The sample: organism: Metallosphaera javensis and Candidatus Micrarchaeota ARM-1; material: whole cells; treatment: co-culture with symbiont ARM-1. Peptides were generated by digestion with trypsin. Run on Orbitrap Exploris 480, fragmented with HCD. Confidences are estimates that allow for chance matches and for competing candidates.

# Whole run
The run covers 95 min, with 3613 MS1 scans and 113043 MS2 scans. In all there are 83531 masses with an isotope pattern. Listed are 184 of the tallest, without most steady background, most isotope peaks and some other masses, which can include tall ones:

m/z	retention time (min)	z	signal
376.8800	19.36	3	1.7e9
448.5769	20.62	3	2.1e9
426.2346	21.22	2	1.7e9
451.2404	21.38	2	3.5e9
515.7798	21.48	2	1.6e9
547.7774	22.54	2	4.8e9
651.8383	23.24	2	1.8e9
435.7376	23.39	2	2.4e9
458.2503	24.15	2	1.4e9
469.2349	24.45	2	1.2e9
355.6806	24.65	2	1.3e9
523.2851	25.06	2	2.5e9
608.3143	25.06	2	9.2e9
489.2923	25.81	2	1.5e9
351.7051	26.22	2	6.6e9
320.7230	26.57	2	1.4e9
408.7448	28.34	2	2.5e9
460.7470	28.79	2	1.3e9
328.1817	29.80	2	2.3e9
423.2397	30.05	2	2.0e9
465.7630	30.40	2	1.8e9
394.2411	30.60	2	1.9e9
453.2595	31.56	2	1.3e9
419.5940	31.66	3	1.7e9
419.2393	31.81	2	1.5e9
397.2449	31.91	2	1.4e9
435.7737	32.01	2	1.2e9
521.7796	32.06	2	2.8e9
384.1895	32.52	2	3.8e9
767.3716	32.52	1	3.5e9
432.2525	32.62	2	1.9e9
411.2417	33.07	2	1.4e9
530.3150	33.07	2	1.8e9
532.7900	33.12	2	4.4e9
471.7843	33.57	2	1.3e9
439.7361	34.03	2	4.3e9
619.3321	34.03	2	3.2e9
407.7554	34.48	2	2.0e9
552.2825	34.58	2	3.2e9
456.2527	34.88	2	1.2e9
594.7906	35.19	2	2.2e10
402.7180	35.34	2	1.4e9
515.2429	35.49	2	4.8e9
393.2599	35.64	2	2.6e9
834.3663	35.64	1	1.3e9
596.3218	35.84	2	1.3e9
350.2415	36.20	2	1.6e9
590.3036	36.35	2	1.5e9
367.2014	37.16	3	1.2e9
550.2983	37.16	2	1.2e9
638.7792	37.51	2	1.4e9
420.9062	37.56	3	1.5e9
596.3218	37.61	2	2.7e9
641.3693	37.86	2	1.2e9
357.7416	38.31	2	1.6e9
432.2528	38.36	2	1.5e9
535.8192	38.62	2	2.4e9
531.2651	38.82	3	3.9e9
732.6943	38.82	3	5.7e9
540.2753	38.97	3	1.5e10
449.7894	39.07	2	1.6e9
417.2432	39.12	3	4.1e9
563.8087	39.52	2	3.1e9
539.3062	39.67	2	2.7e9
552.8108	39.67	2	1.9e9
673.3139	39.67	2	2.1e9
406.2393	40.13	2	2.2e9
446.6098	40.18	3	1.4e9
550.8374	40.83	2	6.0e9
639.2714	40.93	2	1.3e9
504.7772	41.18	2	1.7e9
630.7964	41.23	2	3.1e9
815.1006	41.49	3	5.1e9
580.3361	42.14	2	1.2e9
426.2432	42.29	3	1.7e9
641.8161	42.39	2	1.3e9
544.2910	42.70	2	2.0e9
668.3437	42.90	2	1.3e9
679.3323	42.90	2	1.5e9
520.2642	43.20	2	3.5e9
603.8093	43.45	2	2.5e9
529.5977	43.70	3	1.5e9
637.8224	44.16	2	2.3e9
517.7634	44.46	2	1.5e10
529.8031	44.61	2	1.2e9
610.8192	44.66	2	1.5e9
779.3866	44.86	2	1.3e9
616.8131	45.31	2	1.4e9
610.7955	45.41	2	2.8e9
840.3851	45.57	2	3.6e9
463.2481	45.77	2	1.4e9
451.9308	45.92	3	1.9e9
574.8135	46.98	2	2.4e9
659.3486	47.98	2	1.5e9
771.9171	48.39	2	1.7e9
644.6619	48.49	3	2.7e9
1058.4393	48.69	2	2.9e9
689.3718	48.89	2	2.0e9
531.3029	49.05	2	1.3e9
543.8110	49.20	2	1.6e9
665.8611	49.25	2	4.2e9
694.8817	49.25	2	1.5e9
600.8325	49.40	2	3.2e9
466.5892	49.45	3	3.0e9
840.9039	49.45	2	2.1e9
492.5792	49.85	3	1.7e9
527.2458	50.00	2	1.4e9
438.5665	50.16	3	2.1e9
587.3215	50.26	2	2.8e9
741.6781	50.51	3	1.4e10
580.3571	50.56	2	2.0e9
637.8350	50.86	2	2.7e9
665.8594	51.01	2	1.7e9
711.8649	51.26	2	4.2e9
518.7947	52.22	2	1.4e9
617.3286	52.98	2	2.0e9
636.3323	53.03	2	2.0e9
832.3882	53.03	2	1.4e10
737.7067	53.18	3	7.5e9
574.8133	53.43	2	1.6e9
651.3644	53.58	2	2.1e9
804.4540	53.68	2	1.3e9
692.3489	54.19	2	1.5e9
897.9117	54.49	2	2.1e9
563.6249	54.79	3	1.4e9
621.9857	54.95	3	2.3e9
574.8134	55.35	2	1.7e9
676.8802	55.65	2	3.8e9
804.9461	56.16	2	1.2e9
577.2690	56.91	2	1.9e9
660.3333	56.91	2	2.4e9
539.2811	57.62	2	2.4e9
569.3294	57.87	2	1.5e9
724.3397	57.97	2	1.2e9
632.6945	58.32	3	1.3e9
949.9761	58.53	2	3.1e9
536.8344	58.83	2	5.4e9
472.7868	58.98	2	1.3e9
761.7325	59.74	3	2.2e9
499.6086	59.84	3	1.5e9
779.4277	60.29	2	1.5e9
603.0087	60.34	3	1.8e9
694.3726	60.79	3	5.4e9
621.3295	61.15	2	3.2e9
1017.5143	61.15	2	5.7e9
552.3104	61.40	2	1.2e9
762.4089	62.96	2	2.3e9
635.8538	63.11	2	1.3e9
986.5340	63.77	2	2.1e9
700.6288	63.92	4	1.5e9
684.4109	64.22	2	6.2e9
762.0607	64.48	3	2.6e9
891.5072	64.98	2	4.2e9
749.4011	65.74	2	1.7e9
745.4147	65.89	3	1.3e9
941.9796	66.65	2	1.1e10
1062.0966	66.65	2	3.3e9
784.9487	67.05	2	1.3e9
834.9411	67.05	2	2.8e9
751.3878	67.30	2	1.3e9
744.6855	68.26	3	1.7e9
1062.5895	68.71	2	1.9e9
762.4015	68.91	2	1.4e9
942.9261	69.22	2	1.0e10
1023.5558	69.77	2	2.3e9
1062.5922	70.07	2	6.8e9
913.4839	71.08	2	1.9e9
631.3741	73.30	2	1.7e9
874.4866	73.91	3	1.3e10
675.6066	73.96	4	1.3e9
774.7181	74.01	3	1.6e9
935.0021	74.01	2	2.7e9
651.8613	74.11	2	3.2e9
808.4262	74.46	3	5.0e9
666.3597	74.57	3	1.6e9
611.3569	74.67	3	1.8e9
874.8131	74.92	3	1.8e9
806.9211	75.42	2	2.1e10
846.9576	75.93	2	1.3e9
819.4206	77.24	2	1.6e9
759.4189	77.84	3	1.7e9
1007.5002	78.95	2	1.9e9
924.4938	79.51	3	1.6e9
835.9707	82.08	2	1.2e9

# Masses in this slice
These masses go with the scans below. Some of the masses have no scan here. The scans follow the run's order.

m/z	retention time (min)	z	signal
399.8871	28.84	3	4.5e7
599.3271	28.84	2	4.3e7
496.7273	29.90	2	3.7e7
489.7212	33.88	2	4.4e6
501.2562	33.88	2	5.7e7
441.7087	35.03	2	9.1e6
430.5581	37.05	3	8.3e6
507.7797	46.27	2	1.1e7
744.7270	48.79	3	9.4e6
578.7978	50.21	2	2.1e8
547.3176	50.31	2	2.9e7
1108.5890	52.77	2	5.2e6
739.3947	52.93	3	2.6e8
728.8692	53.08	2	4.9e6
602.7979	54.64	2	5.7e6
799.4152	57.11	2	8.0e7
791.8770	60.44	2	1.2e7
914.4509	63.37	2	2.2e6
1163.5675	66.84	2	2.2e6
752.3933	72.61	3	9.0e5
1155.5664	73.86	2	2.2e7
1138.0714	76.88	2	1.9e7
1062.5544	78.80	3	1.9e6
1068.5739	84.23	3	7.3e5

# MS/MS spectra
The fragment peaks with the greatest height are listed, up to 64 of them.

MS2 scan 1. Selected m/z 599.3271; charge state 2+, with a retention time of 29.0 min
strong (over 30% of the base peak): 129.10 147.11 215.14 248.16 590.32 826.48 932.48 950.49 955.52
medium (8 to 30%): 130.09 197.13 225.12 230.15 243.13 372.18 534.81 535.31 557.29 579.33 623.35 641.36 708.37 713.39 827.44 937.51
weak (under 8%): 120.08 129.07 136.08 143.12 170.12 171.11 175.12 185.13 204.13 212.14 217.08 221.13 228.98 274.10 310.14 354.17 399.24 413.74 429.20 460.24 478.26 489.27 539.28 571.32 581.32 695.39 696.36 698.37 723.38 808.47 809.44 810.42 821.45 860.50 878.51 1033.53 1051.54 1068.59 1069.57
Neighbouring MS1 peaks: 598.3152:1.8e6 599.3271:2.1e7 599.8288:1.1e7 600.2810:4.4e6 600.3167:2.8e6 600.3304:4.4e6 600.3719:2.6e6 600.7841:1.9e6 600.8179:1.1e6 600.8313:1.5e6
Annotated peaks: 215.14: a2; 248.16: y2; 950.49: b8; 955.52: y8; 932.48: b8-H2O; 129.10: y1-H2O; 147.11: y1; 590.32: prec-H2O²⁺; 826.48: y7; 557.29: y5; 713.39: y6; 130.09: y1-NH3; 641.36: b5; 243.13: b2; 230.15: y2-H2O; 623.35: b5-H2O; 937.51: y8-H2O; 225.12: b2-H2O; 535.31: y9²⁺ M+1; 534.81: y9²⁺; 372.18: b3; 1051.54: b9; 539.28: y5-H2O; 478.26: y8²⁺; 354.17: b3-H2O; 1033.53: b9-H2O; 310.14: int(PPD); 413.74: y7²⁺; 460.24: y4; 696.36: y6-NH3; 217.08: int(DT); 695.39: y6-H2O; 808.47: y7-H2O
Interpretation: EIEIRPPDTK
Match probability: 0.99

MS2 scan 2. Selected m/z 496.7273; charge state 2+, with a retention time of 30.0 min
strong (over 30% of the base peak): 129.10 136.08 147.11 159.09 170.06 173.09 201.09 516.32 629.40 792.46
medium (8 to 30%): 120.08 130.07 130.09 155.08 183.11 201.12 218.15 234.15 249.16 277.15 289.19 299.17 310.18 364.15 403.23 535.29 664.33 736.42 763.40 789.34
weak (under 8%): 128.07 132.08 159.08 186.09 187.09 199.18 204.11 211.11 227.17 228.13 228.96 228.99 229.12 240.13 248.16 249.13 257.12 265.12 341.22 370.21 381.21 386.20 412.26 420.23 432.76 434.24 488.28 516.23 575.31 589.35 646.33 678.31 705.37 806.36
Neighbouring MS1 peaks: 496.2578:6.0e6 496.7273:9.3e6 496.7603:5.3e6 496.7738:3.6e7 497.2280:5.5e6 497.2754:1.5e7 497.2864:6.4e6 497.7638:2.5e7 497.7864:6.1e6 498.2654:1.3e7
Annotated peaks: 129.10: y1-H2O; 159.09: W immonium; 147.11: y1; 789.34: y6-NH3; 130.09: y1-NH3; 234.15: y2; 806.36: y6; 420.23: y3; 678.31: y5
Interpretation: WQEEWSK
Match probability: 0.90

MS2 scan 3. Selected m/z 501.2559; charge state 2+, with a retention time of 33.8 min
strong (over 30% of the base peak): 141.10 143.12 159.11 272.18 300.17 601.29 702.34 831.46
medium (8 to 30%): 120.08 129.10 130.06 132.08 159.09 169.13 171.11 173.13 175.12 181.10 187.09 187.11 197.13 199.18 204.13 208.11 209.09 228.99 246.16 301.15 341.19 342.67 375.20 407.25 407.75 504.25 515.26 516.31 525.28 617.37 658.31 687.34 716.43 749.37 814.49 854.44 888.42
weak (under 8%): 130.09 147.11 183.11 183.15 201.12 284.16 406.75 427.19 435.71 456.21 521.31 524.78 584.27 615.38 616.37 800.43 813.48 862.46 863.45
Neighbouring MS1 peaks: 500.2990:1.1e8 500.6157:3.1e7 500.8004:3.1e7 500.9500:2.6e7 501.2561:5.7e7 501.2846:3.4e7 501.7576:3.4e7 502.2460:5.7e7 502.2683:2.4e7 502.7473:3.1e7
Annotated peaks: 601.29: y5; 702.34: y6; 272.18: a2; 300.17: b2; 301.15: y5²⁺; 246.16: y2; 175.12: y1; 159.09: W immonium; 888.42: y7; 342.67: y6-H2O²⁺; 375.20: y3; 504.25: y4; 435.71: y7-H2O²⁺; 584.27: y5-NH3
Interpretation: LWTPEEAR
Match probability: 0.99

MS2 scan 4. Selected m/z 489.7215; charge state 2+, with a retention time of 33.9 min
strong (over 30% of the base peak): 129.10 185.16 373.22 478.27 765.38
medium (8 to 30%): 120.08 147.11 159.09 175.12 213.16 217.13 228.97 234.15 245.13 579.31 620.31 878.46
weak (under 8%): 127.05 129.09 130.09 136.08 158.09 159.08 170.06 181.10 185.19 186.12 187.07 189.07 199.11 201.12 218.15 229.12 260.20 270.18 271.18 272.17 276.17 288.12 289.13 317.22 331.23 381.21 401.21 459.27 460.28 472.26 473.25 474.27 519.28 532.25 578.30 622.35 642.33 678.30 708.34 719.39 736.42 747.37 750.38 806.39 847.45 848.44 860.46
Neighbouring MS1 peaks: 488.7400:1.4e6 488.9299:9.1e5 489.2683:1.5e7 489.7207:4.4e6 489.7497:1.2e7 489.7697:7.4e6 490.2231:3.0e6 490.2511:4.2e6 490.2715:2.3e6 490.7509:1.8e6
Annotated peaks: 129.10: y1-H2O; 159.09: W immonium; 147.11: y1; 620.31: y5; 130.09: y1-NH3; 201.12: y2-NH3; 460.28: y4; 331.23: y3; 806.39: y6; 218.15: y2
Interpretation: GDWC(cam)ELAK
Match probability: 0.90

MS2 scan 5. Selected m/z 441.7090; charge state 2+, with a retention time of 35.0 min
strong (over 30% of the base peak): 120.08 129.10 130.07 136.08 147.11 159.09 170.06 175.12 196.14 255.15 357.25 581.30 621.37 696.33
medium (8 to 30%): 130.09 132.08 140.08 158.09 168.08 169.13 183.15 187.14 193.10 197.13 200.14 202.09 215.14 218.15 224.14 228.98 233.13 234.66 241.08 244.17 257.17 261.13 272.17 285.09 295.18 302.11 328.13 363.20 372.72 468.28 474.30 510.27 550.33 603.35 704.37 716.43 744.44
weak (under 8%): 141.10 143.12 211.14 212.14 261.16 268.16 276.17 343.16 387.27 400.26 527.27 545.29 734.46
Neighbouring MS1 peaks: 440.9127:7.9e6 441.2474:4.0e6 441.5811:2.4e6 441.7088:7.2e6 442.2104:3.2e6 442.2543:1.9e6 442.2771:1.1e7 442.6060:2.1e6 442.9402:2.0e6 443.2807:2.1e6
Annotated peaks: 159.09: W immonium; 175.12: y1; 696.33: y6; 581.30: y5; 120.08: F immonium; 510.27: y4; 363.20: y3; 158.09: y1-NH3; 302.11: b2; 276.17: y2
Interpretation: WDAFSTR
Match probability: 0.99

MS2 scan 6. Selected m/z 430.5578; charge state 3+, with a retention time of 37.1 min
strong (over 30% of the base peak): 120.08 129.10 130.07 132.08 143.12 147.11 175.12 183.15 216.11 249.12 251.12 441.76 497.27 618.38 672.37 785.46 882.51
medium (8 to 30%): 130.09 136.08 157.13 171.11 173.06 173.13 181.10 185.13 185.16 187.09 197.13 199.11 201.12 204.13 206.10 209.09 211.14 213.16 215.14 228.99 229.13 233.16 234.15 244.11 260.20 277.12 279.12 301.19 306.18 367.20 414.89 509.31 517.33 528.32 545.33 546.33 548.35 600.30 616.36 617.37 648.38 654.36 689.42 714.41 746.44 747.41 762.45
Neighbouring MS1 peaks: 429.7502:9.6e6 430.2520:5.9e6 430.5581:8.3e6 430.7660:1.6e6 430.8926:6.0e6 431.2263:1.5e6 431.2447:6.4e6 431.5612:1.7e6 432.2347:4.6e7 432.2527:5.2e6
Annotated peaks: 120.08: F immonium; 441.76: y7²⁺; 672.37: y5; 129.10: y1-H2O; 147.11: y1; 882.51: y7; 251.12: a2; 497.27: y8-H2O²⁺; 785.46: y6; 136.08: Y immonium; 130.09: y1-NH3; 509.31: y4; 204.13: y2; 367.20: y3; 279.12: b2
Interpretation: MFEPIYK(me)YGK
Match probability: 0.90

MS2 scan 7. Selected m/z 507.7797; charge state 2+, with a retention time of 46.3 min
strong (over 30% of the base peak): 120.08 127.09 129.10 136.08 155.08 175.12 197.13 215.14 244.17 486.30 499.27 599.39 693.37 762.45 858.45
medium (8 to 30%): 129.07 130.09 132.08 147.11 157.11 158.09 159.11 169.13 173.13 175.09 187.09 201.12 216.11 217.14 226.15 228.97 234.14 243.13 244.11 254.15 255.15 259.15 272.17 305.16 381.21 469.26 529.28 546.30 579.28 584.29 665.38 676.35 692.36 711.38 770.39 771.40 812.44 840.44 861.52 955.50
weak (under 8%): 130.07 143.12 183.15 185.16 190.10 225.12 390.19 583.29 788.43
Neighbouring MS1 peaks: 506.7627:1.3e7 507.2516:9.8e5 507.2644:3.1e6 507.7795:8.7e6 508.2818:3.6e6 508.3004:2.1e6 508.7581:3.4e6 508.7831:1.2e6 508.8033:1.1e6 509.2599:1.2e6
Annotated peaks: no assignments
Interpretation: unidentified

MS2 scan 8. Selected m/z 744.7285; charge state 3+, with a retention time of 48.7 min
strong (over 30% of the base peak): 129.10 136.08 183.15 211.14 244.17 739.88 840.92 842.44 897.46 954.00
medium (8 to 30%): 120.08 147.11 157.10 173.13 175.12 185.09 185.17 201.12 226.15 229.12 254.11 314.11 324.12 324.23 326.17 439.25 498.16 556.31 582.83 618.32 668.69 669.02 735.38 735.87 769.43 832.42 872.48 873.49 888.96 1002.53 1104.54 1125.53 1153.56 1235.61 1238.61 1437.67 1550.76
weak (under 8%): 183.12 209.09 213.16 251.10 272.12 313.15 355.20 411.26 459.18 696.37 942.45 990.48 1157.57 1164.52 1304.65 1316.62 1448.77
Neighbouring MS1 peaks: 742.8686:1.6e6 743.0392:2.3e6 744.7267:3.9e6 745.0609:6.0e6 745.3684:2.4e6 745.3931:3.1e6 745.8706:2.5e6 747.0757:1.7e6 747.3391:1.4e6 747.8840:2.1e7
Annotated peaks: 897.46: y15²⁺; 840.92: y14²⁺; 183.15: int(PL-CO); 211.14: int(PL); 244.17: y2; 129.10: y1-H2O; 739.88: y13²⁺; 954.00: y16²⁺; 669.02: y17³⁺ M+1; 326.17: b3; 1002.53: y17²⁺; 556.31: y5; 668.69: y17³⁺; 201.12: a2; 229.12: b2; 185.09: int(PS); 147.11: y1; 324.23: int(PLI); 157.10: int(PS-CO); 439.25: b4; 226.15: y2-H2O; 832.42: y14-NH3²⁺; 769.43: int(PLIW(ox)SR); 888.96: y15-NH3²⁺; 618.32: y11²⁺; 696.37: y12²⁺; 355.20: y3-NH3; 313.15: int(QPS); 942.45: y8; 411.26: a4
Interpretation: LDPLIW(ox)SRPPVEEQPSQPK
Match probability: 0.90

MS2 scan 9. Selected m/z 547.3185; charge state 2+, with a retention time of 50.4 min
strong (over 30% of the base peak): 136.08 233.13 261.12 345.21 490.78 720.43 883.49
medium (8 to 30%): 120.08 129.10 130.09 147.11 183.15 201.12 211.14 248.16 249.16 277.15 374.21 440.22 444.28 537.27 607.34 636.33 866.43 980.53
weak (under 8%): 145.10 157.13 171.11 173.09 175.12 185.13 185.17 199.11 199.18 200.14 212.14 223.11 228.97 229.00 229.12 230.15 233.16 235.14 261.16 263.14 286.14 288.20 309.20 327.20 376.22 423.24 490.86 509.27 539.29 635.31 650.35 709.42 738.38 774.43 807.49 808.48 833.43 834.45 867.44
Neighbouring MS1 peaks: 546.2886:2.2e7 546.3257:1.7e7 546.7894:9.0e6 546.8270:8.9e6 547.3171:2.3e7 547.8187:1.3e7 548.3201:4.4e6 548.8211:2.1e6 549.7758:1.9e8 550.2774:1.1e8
Annotated peaks: 345.21: y3; 233.13: int(PY-CO); 720.43: y6; 261.12: int(PY); 883.49: y7; 490.78: y8²⁺; 136.08: Y immonium; 607.34: y5; 374.21: b3; 147.11: y1; 129.10: y1-H2O; 183.15: a2; 537.27: int(PYIY); 277.15: int(YI); 636.33: int(PYIYV); 211.14: b2; 249.16: int(YI-CO); 444.28: y4; 440.22: int(YIY); 248.16: y2; 130.09: y1-NH3; 327.20: y3-H2O; 199.11: int(PT); 539.29: int(YIYV); 376.22: int(IYV); 235.14: int(YV-CO); 230.15: y2-H2O; 263.14: int(YV); 171.11: int(PT-CO); 650.35: b5
Interpretation: IPYIYVPTK
Match probability: 0.99

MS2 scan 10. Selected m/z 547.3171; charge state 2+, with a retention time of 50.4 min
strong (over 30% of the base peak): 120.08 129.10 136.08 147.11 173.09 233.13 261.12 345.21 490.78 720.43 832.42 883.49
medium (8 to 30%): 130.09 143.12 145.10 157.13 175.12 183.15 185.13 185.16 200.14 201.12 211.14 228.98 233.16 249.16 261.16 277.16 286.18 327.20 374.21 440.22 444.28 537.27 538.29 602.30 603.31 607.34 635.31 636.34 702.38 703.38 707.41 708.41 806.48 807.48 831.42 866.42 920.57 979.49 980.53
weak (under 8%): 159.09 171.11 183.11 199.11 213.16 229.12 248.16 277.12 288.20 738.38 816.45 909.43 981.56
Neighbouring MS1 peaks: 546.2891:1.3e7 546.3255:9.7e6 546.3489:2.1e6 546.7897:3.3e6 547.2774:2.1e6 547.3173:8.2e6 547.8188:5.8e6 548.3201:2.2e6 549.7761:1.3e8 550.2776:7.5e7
Same precursor as scan 9 and at about the same time. The peaks in common include scan 9's y1, y2, y3, y4, y5, y6, y7 and y8²⁺.
Annotated peaks: 345.21: y3; 136.08: Y immonium; 490.78: y8²⁺; 720.43: y6; 883.49: y7; 129.10: y1-H2O; 147.11: y1; 607.34: y5; 374.21: b3; 183.15: a2; 537.27: int(PYIY); 636.34: int(PYIYV); 444.28: y4; 211.14: b2; 440.22: int(YIY); 130.09: y1-NH3; 327.20: y3-H2O; 248.16: y2
Interpretation: IPYIYVPTK
Match probability: 0.99

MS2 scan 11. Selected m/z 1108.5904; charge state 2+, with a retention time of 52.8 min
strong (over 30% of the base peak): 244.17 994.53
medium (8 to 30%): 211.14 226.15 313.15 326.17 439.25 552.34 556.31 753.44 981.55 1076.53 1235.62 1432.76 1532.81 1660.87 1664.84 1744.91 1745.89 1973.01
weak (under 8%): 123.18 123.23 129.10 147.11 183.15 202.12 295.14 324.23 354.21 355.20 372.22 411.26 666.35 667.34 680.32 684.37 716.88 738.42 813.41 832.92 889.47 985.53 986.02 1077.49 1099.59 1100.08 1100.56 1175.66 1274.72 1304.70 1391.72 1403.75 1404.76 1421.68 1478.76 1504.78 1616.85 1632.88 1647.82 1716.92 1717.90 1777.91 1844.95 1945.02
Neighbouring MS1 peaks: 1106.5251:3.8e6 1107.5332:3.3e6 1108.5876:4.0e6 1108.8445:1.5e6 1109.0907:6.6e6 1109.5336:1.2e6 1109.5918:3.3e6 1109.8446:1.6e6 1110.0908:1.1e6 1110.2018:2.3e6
Against scan 8, this peptide measures about 16.00 Da lighter. Recurring here: scan 8's b3, b4, y1, y2 and y5. Moved by the same mass, divided by the ion's charge: that scan's y14²⁺ to 832.92, y15²⁺ to 889.47, y17²⁺ to 994.53.
Annotated peaks: 994.53: y17²⁺; 244.17: y2; 556.31: y5; 1660.87: b14; 1235.62: y11; 1973.01: b17; 981.55: b8; 1664.84: y14; 439.25: b4; 226.15: y2-H2O; 211.14: int(PL); 552.34: b5; 753.44: int(PLIWSR); 1532.81: b13; 326.17: b3; 313.15: int(QPS); 1478.76: y13; 129.10: y1-H2O; 986.02: y17-NH3²⁺; 1100.08: prec-NH3²⁺; 355.20: y3-NH3; 1945.02: a17; 147.11: y1; 295.14: int(QPS-H2O); 324.23: int(PLI); 1632.88: a14; 183.15: int(PL-CO); 354.21: y3-H2O; 1844.95: b16; 738.42: b6; 411.26: a4; 832.92: y14²⁺; 667.34: y6-NH3; 1647.82: y14-NH3; 1777.91: y15; 684.37: y6; 1099.59: prec-H2O²⁺; 813.41: y7; 680.32: int(PPVEEQ); 1391.72: y12; 889.47: y15²⁺; 1175.66: b10; 372.22: y3; 985.53: y17-H2O²⁺; 1274.72: b11; 666.35: y6-H2O
Interpretation: LDPLIWSRPPVEEQPSQPK
Match probability: 0.99

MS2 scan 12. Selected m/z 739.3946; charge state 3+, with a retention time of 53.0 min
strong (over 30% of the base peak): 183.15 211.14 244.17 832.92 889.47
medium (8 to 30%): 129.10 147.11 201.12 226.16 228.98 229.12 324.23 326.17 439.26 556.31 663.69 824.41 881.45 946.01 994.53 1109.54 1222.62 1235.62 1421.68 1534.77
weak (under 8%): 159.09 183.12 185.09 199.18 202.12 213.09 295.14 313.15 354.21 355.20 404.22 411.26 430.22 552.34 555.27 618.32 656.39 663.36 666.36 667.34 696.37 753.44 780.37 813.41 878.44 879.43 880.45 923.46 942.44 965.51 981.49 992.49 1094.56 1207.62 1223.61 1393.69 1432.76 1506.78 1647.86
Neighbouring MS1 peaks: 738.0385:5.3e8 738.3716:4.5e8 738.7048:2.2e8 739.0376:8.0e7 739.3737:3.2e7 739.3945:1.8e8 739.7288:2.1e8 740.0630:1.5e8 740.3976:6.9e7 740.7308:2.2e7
The same neutral mass as scan 11, at another charge and at about the same time. Shared peaks include that scan's y1, y2, y5, y7, y11, y14²⁺, y15²⁺ and y17²⁺.
Annotated peaks: 832.92: y14²⁺; 889.47: y15²⁺; 211.14: int(PL); 183.15: int(PL-CO); 244.17: y2; 556.31: y5; 326.17: b3; 946.01: y16²⁺; 1235.62: y11; 324.23: int(PLI); 994.53: y17²⁺; 439.26: b4; 129.10: y1-H2O; 229.12: b2; 226.16: y2-H2O; 201.12: a2; 824.41: y14-NH3²⁺; 147.11: y1; 355.20: y3-NH3; 313.15: int(QPS); 411.26: a4; 430.22: int(WSR); 295.14: int(QPS-H2O); 618.32: y11²⁺; 696.37: y12²⁺; 753.44: int(PLIWSR); 159.09: W immonium; 552.34: b5; 666.36: y6-H2O; 354.21: y3-H2O; 813.41: y7; 942.44: y8; 185.09: int(PS); 667.34: y6-NH3; 213.09: int(DP)
Interpretation: LDPLIWSRPPVEEQPSQPK
Match probability: 0.99

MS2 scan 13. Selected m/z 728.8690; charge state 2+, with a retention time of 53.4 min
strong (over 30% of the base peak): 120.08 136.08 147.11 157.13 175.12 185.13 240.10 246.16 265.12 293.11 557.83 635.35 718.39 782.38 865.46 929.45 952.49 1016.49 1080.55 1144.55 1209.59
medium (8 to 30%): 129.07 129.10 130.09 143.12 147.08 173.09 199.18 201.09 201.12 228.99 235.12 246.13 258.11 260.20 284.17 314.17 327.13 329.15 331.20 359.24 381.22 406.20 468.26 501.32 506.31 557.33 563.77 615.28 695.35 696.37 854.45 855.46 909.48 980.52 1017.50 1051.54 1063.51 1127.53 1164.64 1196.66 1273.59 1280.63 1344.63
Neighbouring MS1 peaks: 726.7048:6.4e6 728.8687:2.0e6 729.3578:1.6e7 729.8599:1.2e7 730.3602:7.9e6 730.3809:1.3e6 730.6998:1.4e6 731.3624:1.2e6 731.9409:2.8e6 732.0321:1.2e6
Annotated peaks: 136.08: Y immonium; 293.11: b2; 120.08: F immonium; 147.11: y1; 265.12: a2; 129.10: y1-H2O; 130.09: y1-NH3; 1051.54: y10; 695.35: y6; 980.52: y9; 1164.64: y11; 406.20: b3; 909.48: y8
Interpretation: YELAATITFENGK
Match probability: 0.99

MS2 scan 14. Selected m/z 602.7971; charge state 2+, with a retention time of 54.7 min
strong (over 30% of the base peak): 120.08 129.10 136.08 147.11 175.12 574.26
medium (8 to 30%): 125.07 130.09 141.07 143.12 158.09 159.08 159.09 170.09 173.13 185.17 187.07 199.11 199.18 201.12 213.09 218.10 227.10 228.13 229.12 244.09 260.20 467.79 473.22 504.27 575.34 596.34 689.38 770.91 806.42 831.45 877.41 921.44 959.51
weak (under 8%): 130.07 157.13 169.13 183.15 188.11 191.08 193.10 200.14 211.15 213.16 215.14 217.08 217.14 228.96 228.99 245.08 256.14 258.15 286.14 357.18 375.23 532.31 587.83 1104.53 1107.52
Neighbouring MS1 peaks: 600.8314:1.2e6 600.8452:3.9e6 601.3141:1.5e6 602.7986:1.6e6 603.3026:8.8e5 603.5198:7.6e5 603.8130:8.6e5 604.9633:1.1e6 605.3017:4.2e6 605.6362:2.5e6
Annotated peaks: 129.10: y1-H2O; 147.11: y1; 130.09: y1-NH3; 260.20: y2; 504.27: y4; 218.10: a2; 831.45: y7; 959.51: y8; 375.23: y3
Interpretation: NMQDLVEDLK
Match probability: 0.90

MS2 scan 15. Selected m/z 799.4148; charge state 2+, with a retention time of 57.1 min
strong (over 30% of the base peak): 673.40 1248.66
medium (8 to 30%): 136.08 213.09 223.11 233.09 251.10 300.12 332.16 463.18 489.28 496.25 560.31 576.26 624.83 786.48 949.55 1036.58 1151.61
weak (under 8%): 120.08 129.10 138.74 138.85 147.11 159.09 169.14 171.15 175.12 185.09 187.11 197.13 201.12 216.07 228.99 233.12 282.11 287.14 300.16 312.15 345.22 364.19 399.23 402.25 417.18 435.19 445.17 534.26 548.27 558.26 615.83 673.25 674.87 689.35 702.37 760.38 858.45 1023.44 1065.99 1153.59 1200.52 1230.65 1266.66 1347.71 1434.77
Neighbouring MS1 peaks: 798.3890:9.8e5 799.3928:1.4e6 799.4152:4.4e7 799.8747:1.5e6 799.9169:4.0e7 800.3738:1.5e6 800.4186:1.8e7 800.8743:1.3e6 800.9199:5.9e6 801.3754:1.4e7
Annotated peaks: 1248.66: y12; 673.40: y7; 1036.58: y10; 786.48: y8; 560.31: y6; 251.10: b2; 233.09: b2-H2O; 1151.61: y11; 624.83: y12²⁺; 949.55: y9; 213.09: int(PD); 300.12: int(PDS); 332.16: b3-H2O; 463.18: int(PDSY); 136.08: Y immonium; 489.28: y5; 576.26: int(PDSYI); 223.11: a2; 185.09: int(PD-CO); 402.25: y4; 175.12: y1; 689.35: int(PDSYII); 282.11: int(PDS-H2O); 615.83: y12-H2O²⁺; 1230.65: y12-H2O; 1434.77: y14; 364.19: int(SYI); 345.22: y3; 187.11: int(SV); 169.14: int(VP-CO); 312.15: int(VPD); 197.13: int(VP)
Interpretation: YSVPDSYIIASGGIR
Match probability: 0.99

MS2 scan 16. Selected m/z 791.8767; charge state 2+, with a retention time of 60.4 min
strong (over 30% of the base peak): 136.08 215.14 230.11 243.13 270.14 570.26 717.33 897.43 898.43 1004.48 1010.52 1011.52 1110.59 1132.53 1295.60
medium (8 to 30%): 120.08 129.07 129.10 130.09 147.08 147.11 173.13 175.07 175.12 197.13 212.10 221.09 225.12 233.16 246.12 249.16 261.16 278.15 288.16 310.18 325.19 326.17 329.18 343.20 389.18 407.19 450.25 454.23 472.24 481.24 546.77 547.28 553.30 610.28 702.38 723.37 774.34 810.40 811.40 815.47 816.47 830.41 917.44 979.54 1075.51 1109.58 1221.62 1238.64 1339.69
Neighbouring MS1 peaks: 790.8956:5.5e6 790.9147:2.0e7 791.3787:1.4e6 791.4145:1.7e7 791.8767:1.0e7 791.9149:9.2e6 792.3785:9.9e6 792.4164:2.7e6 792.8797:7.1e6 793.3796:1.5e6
Annotated peaks: 270.14: b3-H2O; 136.08: Y immonium; 1132.53: y10; 1295.60: y11; 717.33: y5; 1004.48: y8; 570.26: y4; 129.10: y1-H2O; 1075.51: y9; 147.11: y1; 278.15: y2; 288.16: b3; 917.44: y7; 120.08: F immonium; 175.07: b2; 407.19: y3; 389.18: y3-H2O; 830.41: y6; 130.09: y1-NH3; 147.08: a2
Interpretation: SSIYGASSLFYEMK
Match probability: 0.99

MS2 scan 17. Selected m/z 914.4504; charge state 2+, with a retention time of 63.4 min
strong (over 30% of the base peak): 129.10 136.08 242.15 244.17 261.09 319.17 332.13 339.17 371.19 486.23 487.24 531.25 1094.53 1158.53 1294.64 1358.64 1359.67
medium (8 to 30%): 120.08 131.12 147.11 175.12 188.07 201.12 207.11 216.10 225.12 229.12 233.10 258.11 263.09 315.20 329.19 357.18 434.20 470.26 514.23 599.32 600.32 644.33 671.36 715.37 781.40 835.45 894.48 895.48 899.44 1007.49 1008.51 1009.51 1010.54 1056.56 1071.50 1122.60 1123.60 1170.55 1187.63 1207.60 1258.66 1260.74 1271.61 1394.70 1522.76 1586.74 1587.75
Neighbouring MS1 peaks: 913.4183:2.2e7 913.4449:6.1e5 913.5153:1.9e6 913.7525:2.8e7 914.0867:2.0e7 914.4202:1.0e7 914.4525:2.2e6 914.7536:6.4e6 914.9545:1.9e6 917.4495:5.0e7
Annotated peaks: 242.15: b2; 371.19: b3; 332.13: int(M(ox)SP); 1158.53: y10; 1094.53: y10-CH4SO; 339.17: int(QEV-H2O); 1294.64: y12-CH4SO; 1358.64: y12; 175.12: y1; 120.08: F immonium; 357.18: int(QEV); 1071.50: y9; 899.44: y7; 1271.61: y11; 225.12: b2-NH3; 1207.60: y11-CH4SO; 1587.75: y14 M+1; 1522.76: y14-CH4SO; 835.45: y7-CH4SO; 1586.74: y14; 470.26: b4
Interpretation: LQEVSISGDFFVM(ox)SPR
Match probability: 0.99

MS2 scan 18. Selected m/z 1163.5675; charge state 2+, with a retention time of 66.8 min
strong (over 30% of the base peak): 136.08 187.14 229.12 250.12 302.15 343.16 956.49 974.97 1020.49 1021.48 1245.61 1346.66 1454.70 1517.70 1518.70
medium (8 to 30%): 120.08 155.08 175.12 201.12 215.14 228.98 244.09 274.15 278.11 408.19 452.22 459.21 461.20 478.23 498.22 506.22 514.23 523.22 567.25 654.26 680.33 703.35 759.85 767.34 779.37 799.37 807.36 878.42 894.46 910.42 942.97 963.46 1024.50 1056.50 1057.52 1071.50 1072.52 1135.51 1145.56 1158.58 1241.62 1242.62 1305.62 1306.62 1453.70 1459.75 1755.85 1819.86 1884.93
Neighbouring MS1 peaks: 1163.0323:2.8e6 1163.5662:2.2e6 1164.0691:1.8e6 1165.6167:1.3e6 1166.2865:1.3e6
Annotated peaks: 343.16: int(PTGS); 136.08: Y immonium; 1346.66: y11; 974.97: y17²⁺; 1245.61: y10; 187.14: a2; 215.14: b2; 1459.75: y12; 452.22: y3; 1056.50: y18²⁺; 567.25: y4; 506.22: int(LDYN); 1057.52: y8; 1884.93: y17-CH4SO; 680.33: y5; 894.46: y7; 1024.50: y18-CH4SO²⁺; 942.97: y17-CH4SO²⁺; 1158.58: y9; 175.12: y1
Interpretation: TIYPTGSM(ox)LTSTYTLLDYNR
Match probability: 0.99

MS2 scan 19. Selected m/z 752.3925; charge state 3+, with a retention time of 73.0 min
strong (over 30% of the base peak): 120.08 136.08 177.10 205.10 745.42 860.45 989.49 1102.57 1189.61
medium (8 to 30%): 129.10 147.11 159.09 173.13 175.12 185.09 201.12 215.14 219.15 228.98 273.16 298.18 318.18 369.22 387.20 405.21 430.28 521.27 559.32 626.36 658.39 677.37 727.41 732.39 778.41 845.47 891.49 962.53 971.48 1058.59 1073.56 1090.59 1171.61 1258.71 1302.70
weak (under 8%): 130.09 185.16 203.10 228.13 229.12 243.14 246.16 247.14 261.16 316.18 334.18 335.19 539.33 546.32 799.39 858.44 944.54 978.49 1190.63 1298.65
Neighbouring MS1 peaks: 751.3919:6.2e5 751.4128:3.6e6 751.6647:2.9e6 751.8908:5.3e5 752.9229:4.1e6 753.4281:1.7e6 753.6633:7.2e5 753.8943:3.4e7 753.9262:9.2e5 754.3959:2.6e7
Annotated peaks: 120.08: F immonium; 175.12: y1; 369.22: y3; 727.41: y7; 159.09: W immonium; 626.36: y6; 539.33: y5; 1298.65: b12; 799.39: b7
Interpretation: ASWFAVHILASDVMTSGIPPR
Match probability: 0.90
Another precursor seems to contribute: TTLVQALTGVWTSK (2+, m/z 752.92): 147.11: y1; 203.10: b2; 335.19: y3; 521.27: y4; 677.37: y6; 778.41: y7; 891.49: y8; 962.53: y9; 1090.59: y10

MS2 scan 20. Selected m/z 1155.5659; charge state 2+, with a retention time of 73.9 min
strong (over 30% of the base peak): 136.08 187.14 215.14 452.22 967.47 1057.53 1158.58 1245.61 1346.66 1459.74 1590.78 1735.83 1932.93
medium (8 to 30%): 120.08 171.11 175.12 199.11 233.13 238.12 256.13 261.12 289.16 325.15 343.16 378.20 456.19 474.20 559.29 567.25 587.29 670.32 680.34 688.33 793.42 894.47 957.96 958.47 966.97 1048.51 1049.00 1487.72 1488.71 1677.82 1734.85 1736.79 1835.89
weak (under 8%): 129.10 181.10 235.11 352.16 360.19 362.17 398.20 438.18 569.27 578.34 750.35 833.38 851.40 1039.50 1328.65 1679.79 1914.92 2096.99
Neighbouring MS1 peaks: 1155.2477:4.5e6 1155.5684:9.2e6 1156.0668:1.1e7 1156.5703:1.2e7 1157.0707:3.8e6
Relative to scan 18, the neutral mass is about 16.00 Da lighter. Recurring here: that scan's y4, y5, y7, y8, y9, y10, y11 and y12. Moved by the same mass, divided by the ion's charge: that scan's y17²⁺ to 966.97, y18²⁺ to 1048.51.
Annotated peaks: 1346.66: y11; 187.14: a2; 1245.61: y10; 136.08: Y immonium; 215.14: b2; 1459.74: y12; 452.22: y3; 1932.93: y17; 967.47: y17²⁺ M+1; 1158.58: y9; 1057.53: y8; 1590.78: y13; 1734.85: y15; 567.25: y4; 894.47: y7; 966.97: y17²⁺; 343.16: int(PTGS); 680.34: y5; 1677.82: y14; 1835.89: y16; 587.29: int(PTGSML); 793.42: y6; 1048.51: y18²⁺; 199.11: int(PT); 175.12: y1; 474.20: int(PTGSM); 171.11: int(PT-CO); 958.47: y17-NH3²⁺; 256.13: int(PTG); 238.12: int(PTG-H2O); 261.12: int(YP); 957.96: y17-H2O²⁺; 378.20: b3; 233.13: int(YP-CO); 289.16: y2; 362.17: int(YPT); 833.38: b8-H2O; 1039.50: y18-H2O²⁺; 1328.65: y11-H2O; 181.10: int(PT-H2O); 360.19: b3-H2O; 851.40: b8; 1914.92: y17-H2O
Interpretation: TIYPTGSMLTSTYTLLDYNR
Match probability: 0.99

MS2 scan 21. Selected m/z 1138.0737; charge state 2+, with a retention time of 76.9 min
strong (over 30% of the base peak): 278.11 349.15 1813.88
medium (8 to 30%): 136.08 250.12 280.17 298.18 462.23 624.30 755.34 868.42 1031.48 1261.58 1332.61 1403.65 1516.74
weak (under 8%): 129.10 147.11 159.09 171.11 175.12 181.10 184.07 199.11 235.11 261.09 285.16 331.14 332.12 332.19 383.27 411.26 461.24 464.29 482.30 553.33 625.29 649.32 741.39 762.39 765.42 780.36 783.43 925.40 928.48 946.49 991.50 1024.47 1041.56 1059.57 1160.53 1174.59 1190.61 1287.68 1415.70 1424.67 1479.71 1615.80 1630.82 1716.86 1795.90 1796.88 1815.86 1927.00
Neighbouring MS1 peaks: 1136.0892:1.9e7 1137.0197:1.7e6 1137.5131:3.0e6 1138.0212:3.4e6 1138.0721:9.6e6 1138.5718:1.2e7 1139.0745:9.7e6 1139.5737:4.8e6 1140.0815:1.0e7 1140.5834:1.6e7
Annotated peaks: 349.15: b3; 278.11: b2; 1403.65: y12; 1516.74: y13; 250.12: a2; 1332.61: y11; 1261.58: y10; 136.08: Y immonium; 755.34: y6; 624.30: y5; 1031.48: y8; 298.18: int(PTV); 280.17: int(PTV-H2O); 868.42: y7; 462.23: b4; 411.26: int(LPTV); 181.10: int(PT-H2O); 1160.53: y9; 261.09: b2-NH3; 461.24: y4; 332.12: b3-NH3; 332.19: y3; 199.11: int(PT); 331.14: b3-H2O; 482.30: int(PTVIA); 1615.80: y14; 147.11: y1; 553.33: int(PTVIAA); 1795.90: y16-H2O; 129.10: y1-H2O; 1716.86: y15; 171.11: int(PT-CO); 1796.88: b16-H2O; 741.39: b7-H2O; 1927.00: y17; 235.11: int(YA)
Interpretation: NYALPTVIAATEYLMYEGQK
Match probability: 0.99

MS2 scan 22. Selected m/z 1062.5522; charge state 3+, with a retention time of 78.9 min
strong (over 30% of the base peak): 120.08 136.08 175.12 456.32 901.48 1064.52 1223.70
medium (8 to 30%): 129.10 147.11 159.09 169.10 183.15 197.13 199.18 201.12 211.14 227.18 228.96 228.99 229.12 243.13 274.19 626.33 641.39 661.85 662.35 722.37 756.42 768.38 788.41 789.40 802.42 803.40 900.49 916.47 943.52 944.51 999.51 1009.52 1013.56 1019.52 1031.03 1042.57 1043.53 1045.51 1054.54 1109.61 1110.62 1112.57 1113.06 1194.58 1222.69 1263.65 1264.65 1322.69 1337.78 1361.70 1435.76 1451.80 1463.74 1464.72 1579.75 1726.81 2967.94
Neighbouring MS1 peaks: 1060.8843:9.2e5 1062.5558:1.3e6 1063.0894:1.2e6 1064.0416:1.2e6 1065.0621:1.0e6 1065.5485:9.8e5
Annotated peaks: 175.12: y1; 120.08: F immonium; 943.52: y9; 788.41: y15-NH3²⁺; 1322.69: b12; 1009.52: b9; 626.33: b11²⁺; 1042.57: y10; 662.35: b12²⁺ M+1; 274.19: y2; 661.85: b12²⁺; 1113.06: b21-H2O²⁺; 1435.76: b13; 722.37: y14-H2O²⁺
Interpretation: RIPLAEDVDLEAIASMTNGFVGADLEALVR
Match probability: 0.90

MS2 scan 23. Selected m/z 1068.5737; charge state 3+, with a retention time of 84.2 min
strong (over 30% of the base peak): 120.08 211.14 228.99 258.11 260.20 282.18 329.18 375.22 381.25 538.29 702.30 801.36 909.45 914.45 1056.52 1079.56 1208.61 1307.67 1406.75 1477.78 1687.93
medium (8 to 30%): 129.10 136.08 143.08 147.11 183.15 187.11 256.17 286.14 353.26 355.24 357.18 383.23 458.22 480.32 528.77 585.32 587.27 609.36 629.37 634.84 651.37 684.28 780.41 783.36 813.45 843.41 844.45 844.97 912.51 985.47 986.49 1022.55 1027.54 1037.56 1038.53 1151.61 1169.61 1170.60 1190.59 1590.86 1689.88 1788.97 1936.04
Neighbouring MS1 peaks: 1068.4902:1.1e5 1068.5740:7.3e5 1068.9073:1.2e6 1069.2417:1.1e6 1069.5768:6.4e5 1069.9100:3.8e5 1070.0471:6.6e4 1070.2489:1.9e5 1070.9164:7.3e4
Annotated peaks: 1079.56: y9; 1687.93: y15; 1307.67: y11; 1056.52: b11; 258.11: b3; 282.18: int(PLA); 1208.61: y10; 1406.75: y12; 120.08: F immonium; 538.29: y4; 914.45: b9; 801.36: b8; 211.14: int(PL); 909.45: y7; 375.22: y3; 381.25: int(PLAV); 702.30: b7; 260.20: y2; 329.18: a4; 1477.78: y13; 985.47: b10; 183.15: int(PL-CO); 357.18: b4; 147.11: y1; 780.41: y6; 1169.61: b12; 651.37: y5; 1022.55: y8; 783.36: b8-H2O; 480.32: int(PLAVV); 136.08: Y immonium; 609.36: int(PLAVVE); 458.22: b5; 844.45: y15²⁺; 684.28: b7-H2O; 143.08: b2; 587.27: b6; 1936.04: y17; 129.10: y1-H2O; 383.23: int(TPLA); 286.14: int(ADV); 1190.59: y10-H2O; 1590.86: y14; 256.17: int(IAA); 1788.97: y16; 1151.61: b12-H2O
Interpretation: AADVTEDVIAALVFTPLAVVEGIEELYDLK
Match probability: 0.99

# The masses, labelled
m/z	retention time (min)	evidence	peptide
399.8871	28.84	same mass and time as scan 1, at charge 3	EIEIRPPDTK
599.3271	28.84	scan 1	EIEIRPPDTK
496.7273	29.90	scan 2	WQEEWSK
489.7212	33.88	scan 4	GDWC(cam)ELAK
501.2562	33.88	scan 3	LWTPEEAR
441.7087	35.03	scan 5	WDAFSTR
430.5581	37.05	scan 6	MFEPIYK(me)YGK
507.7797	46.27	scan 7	not assigned
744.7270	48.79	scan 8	LDPLIW(ox)SRPPVEEQPSQPK
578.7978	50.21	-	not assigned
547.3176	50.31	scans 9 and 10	IPYIYVPTK
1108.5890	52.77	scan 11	LDPLIWSRPPVEEQPSQPK
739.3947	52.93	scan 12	LDPLIWSRPPVEEQPSQPK
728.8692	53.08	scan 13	YELAATITFENGK
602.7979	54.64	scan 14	NMQDLVEDLK
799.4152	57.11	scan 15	YSVPDSYIIASGGIR
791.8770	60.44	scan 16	SSIYGASSLFYEMK
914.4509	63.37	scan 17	LQEVSISGDFFVM(ox)SPR
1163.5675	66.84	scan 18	TIYPTGSM(ox)LTSTYTLLDYNR
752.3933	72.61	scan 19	ASWFAVHILASDVMTSGIPPR
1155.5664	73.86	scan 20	TIYPTGSMLTSTYTLLDYNR
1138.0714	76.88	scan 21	NYALPTVIAATEYLMYEGQK
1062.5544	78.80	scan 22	RIPLAEDVDLEAIASMTNGFVGADLEALVR
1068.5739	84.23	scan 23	AADVTEDVIAALVFTPLAVVEGIEELYDLK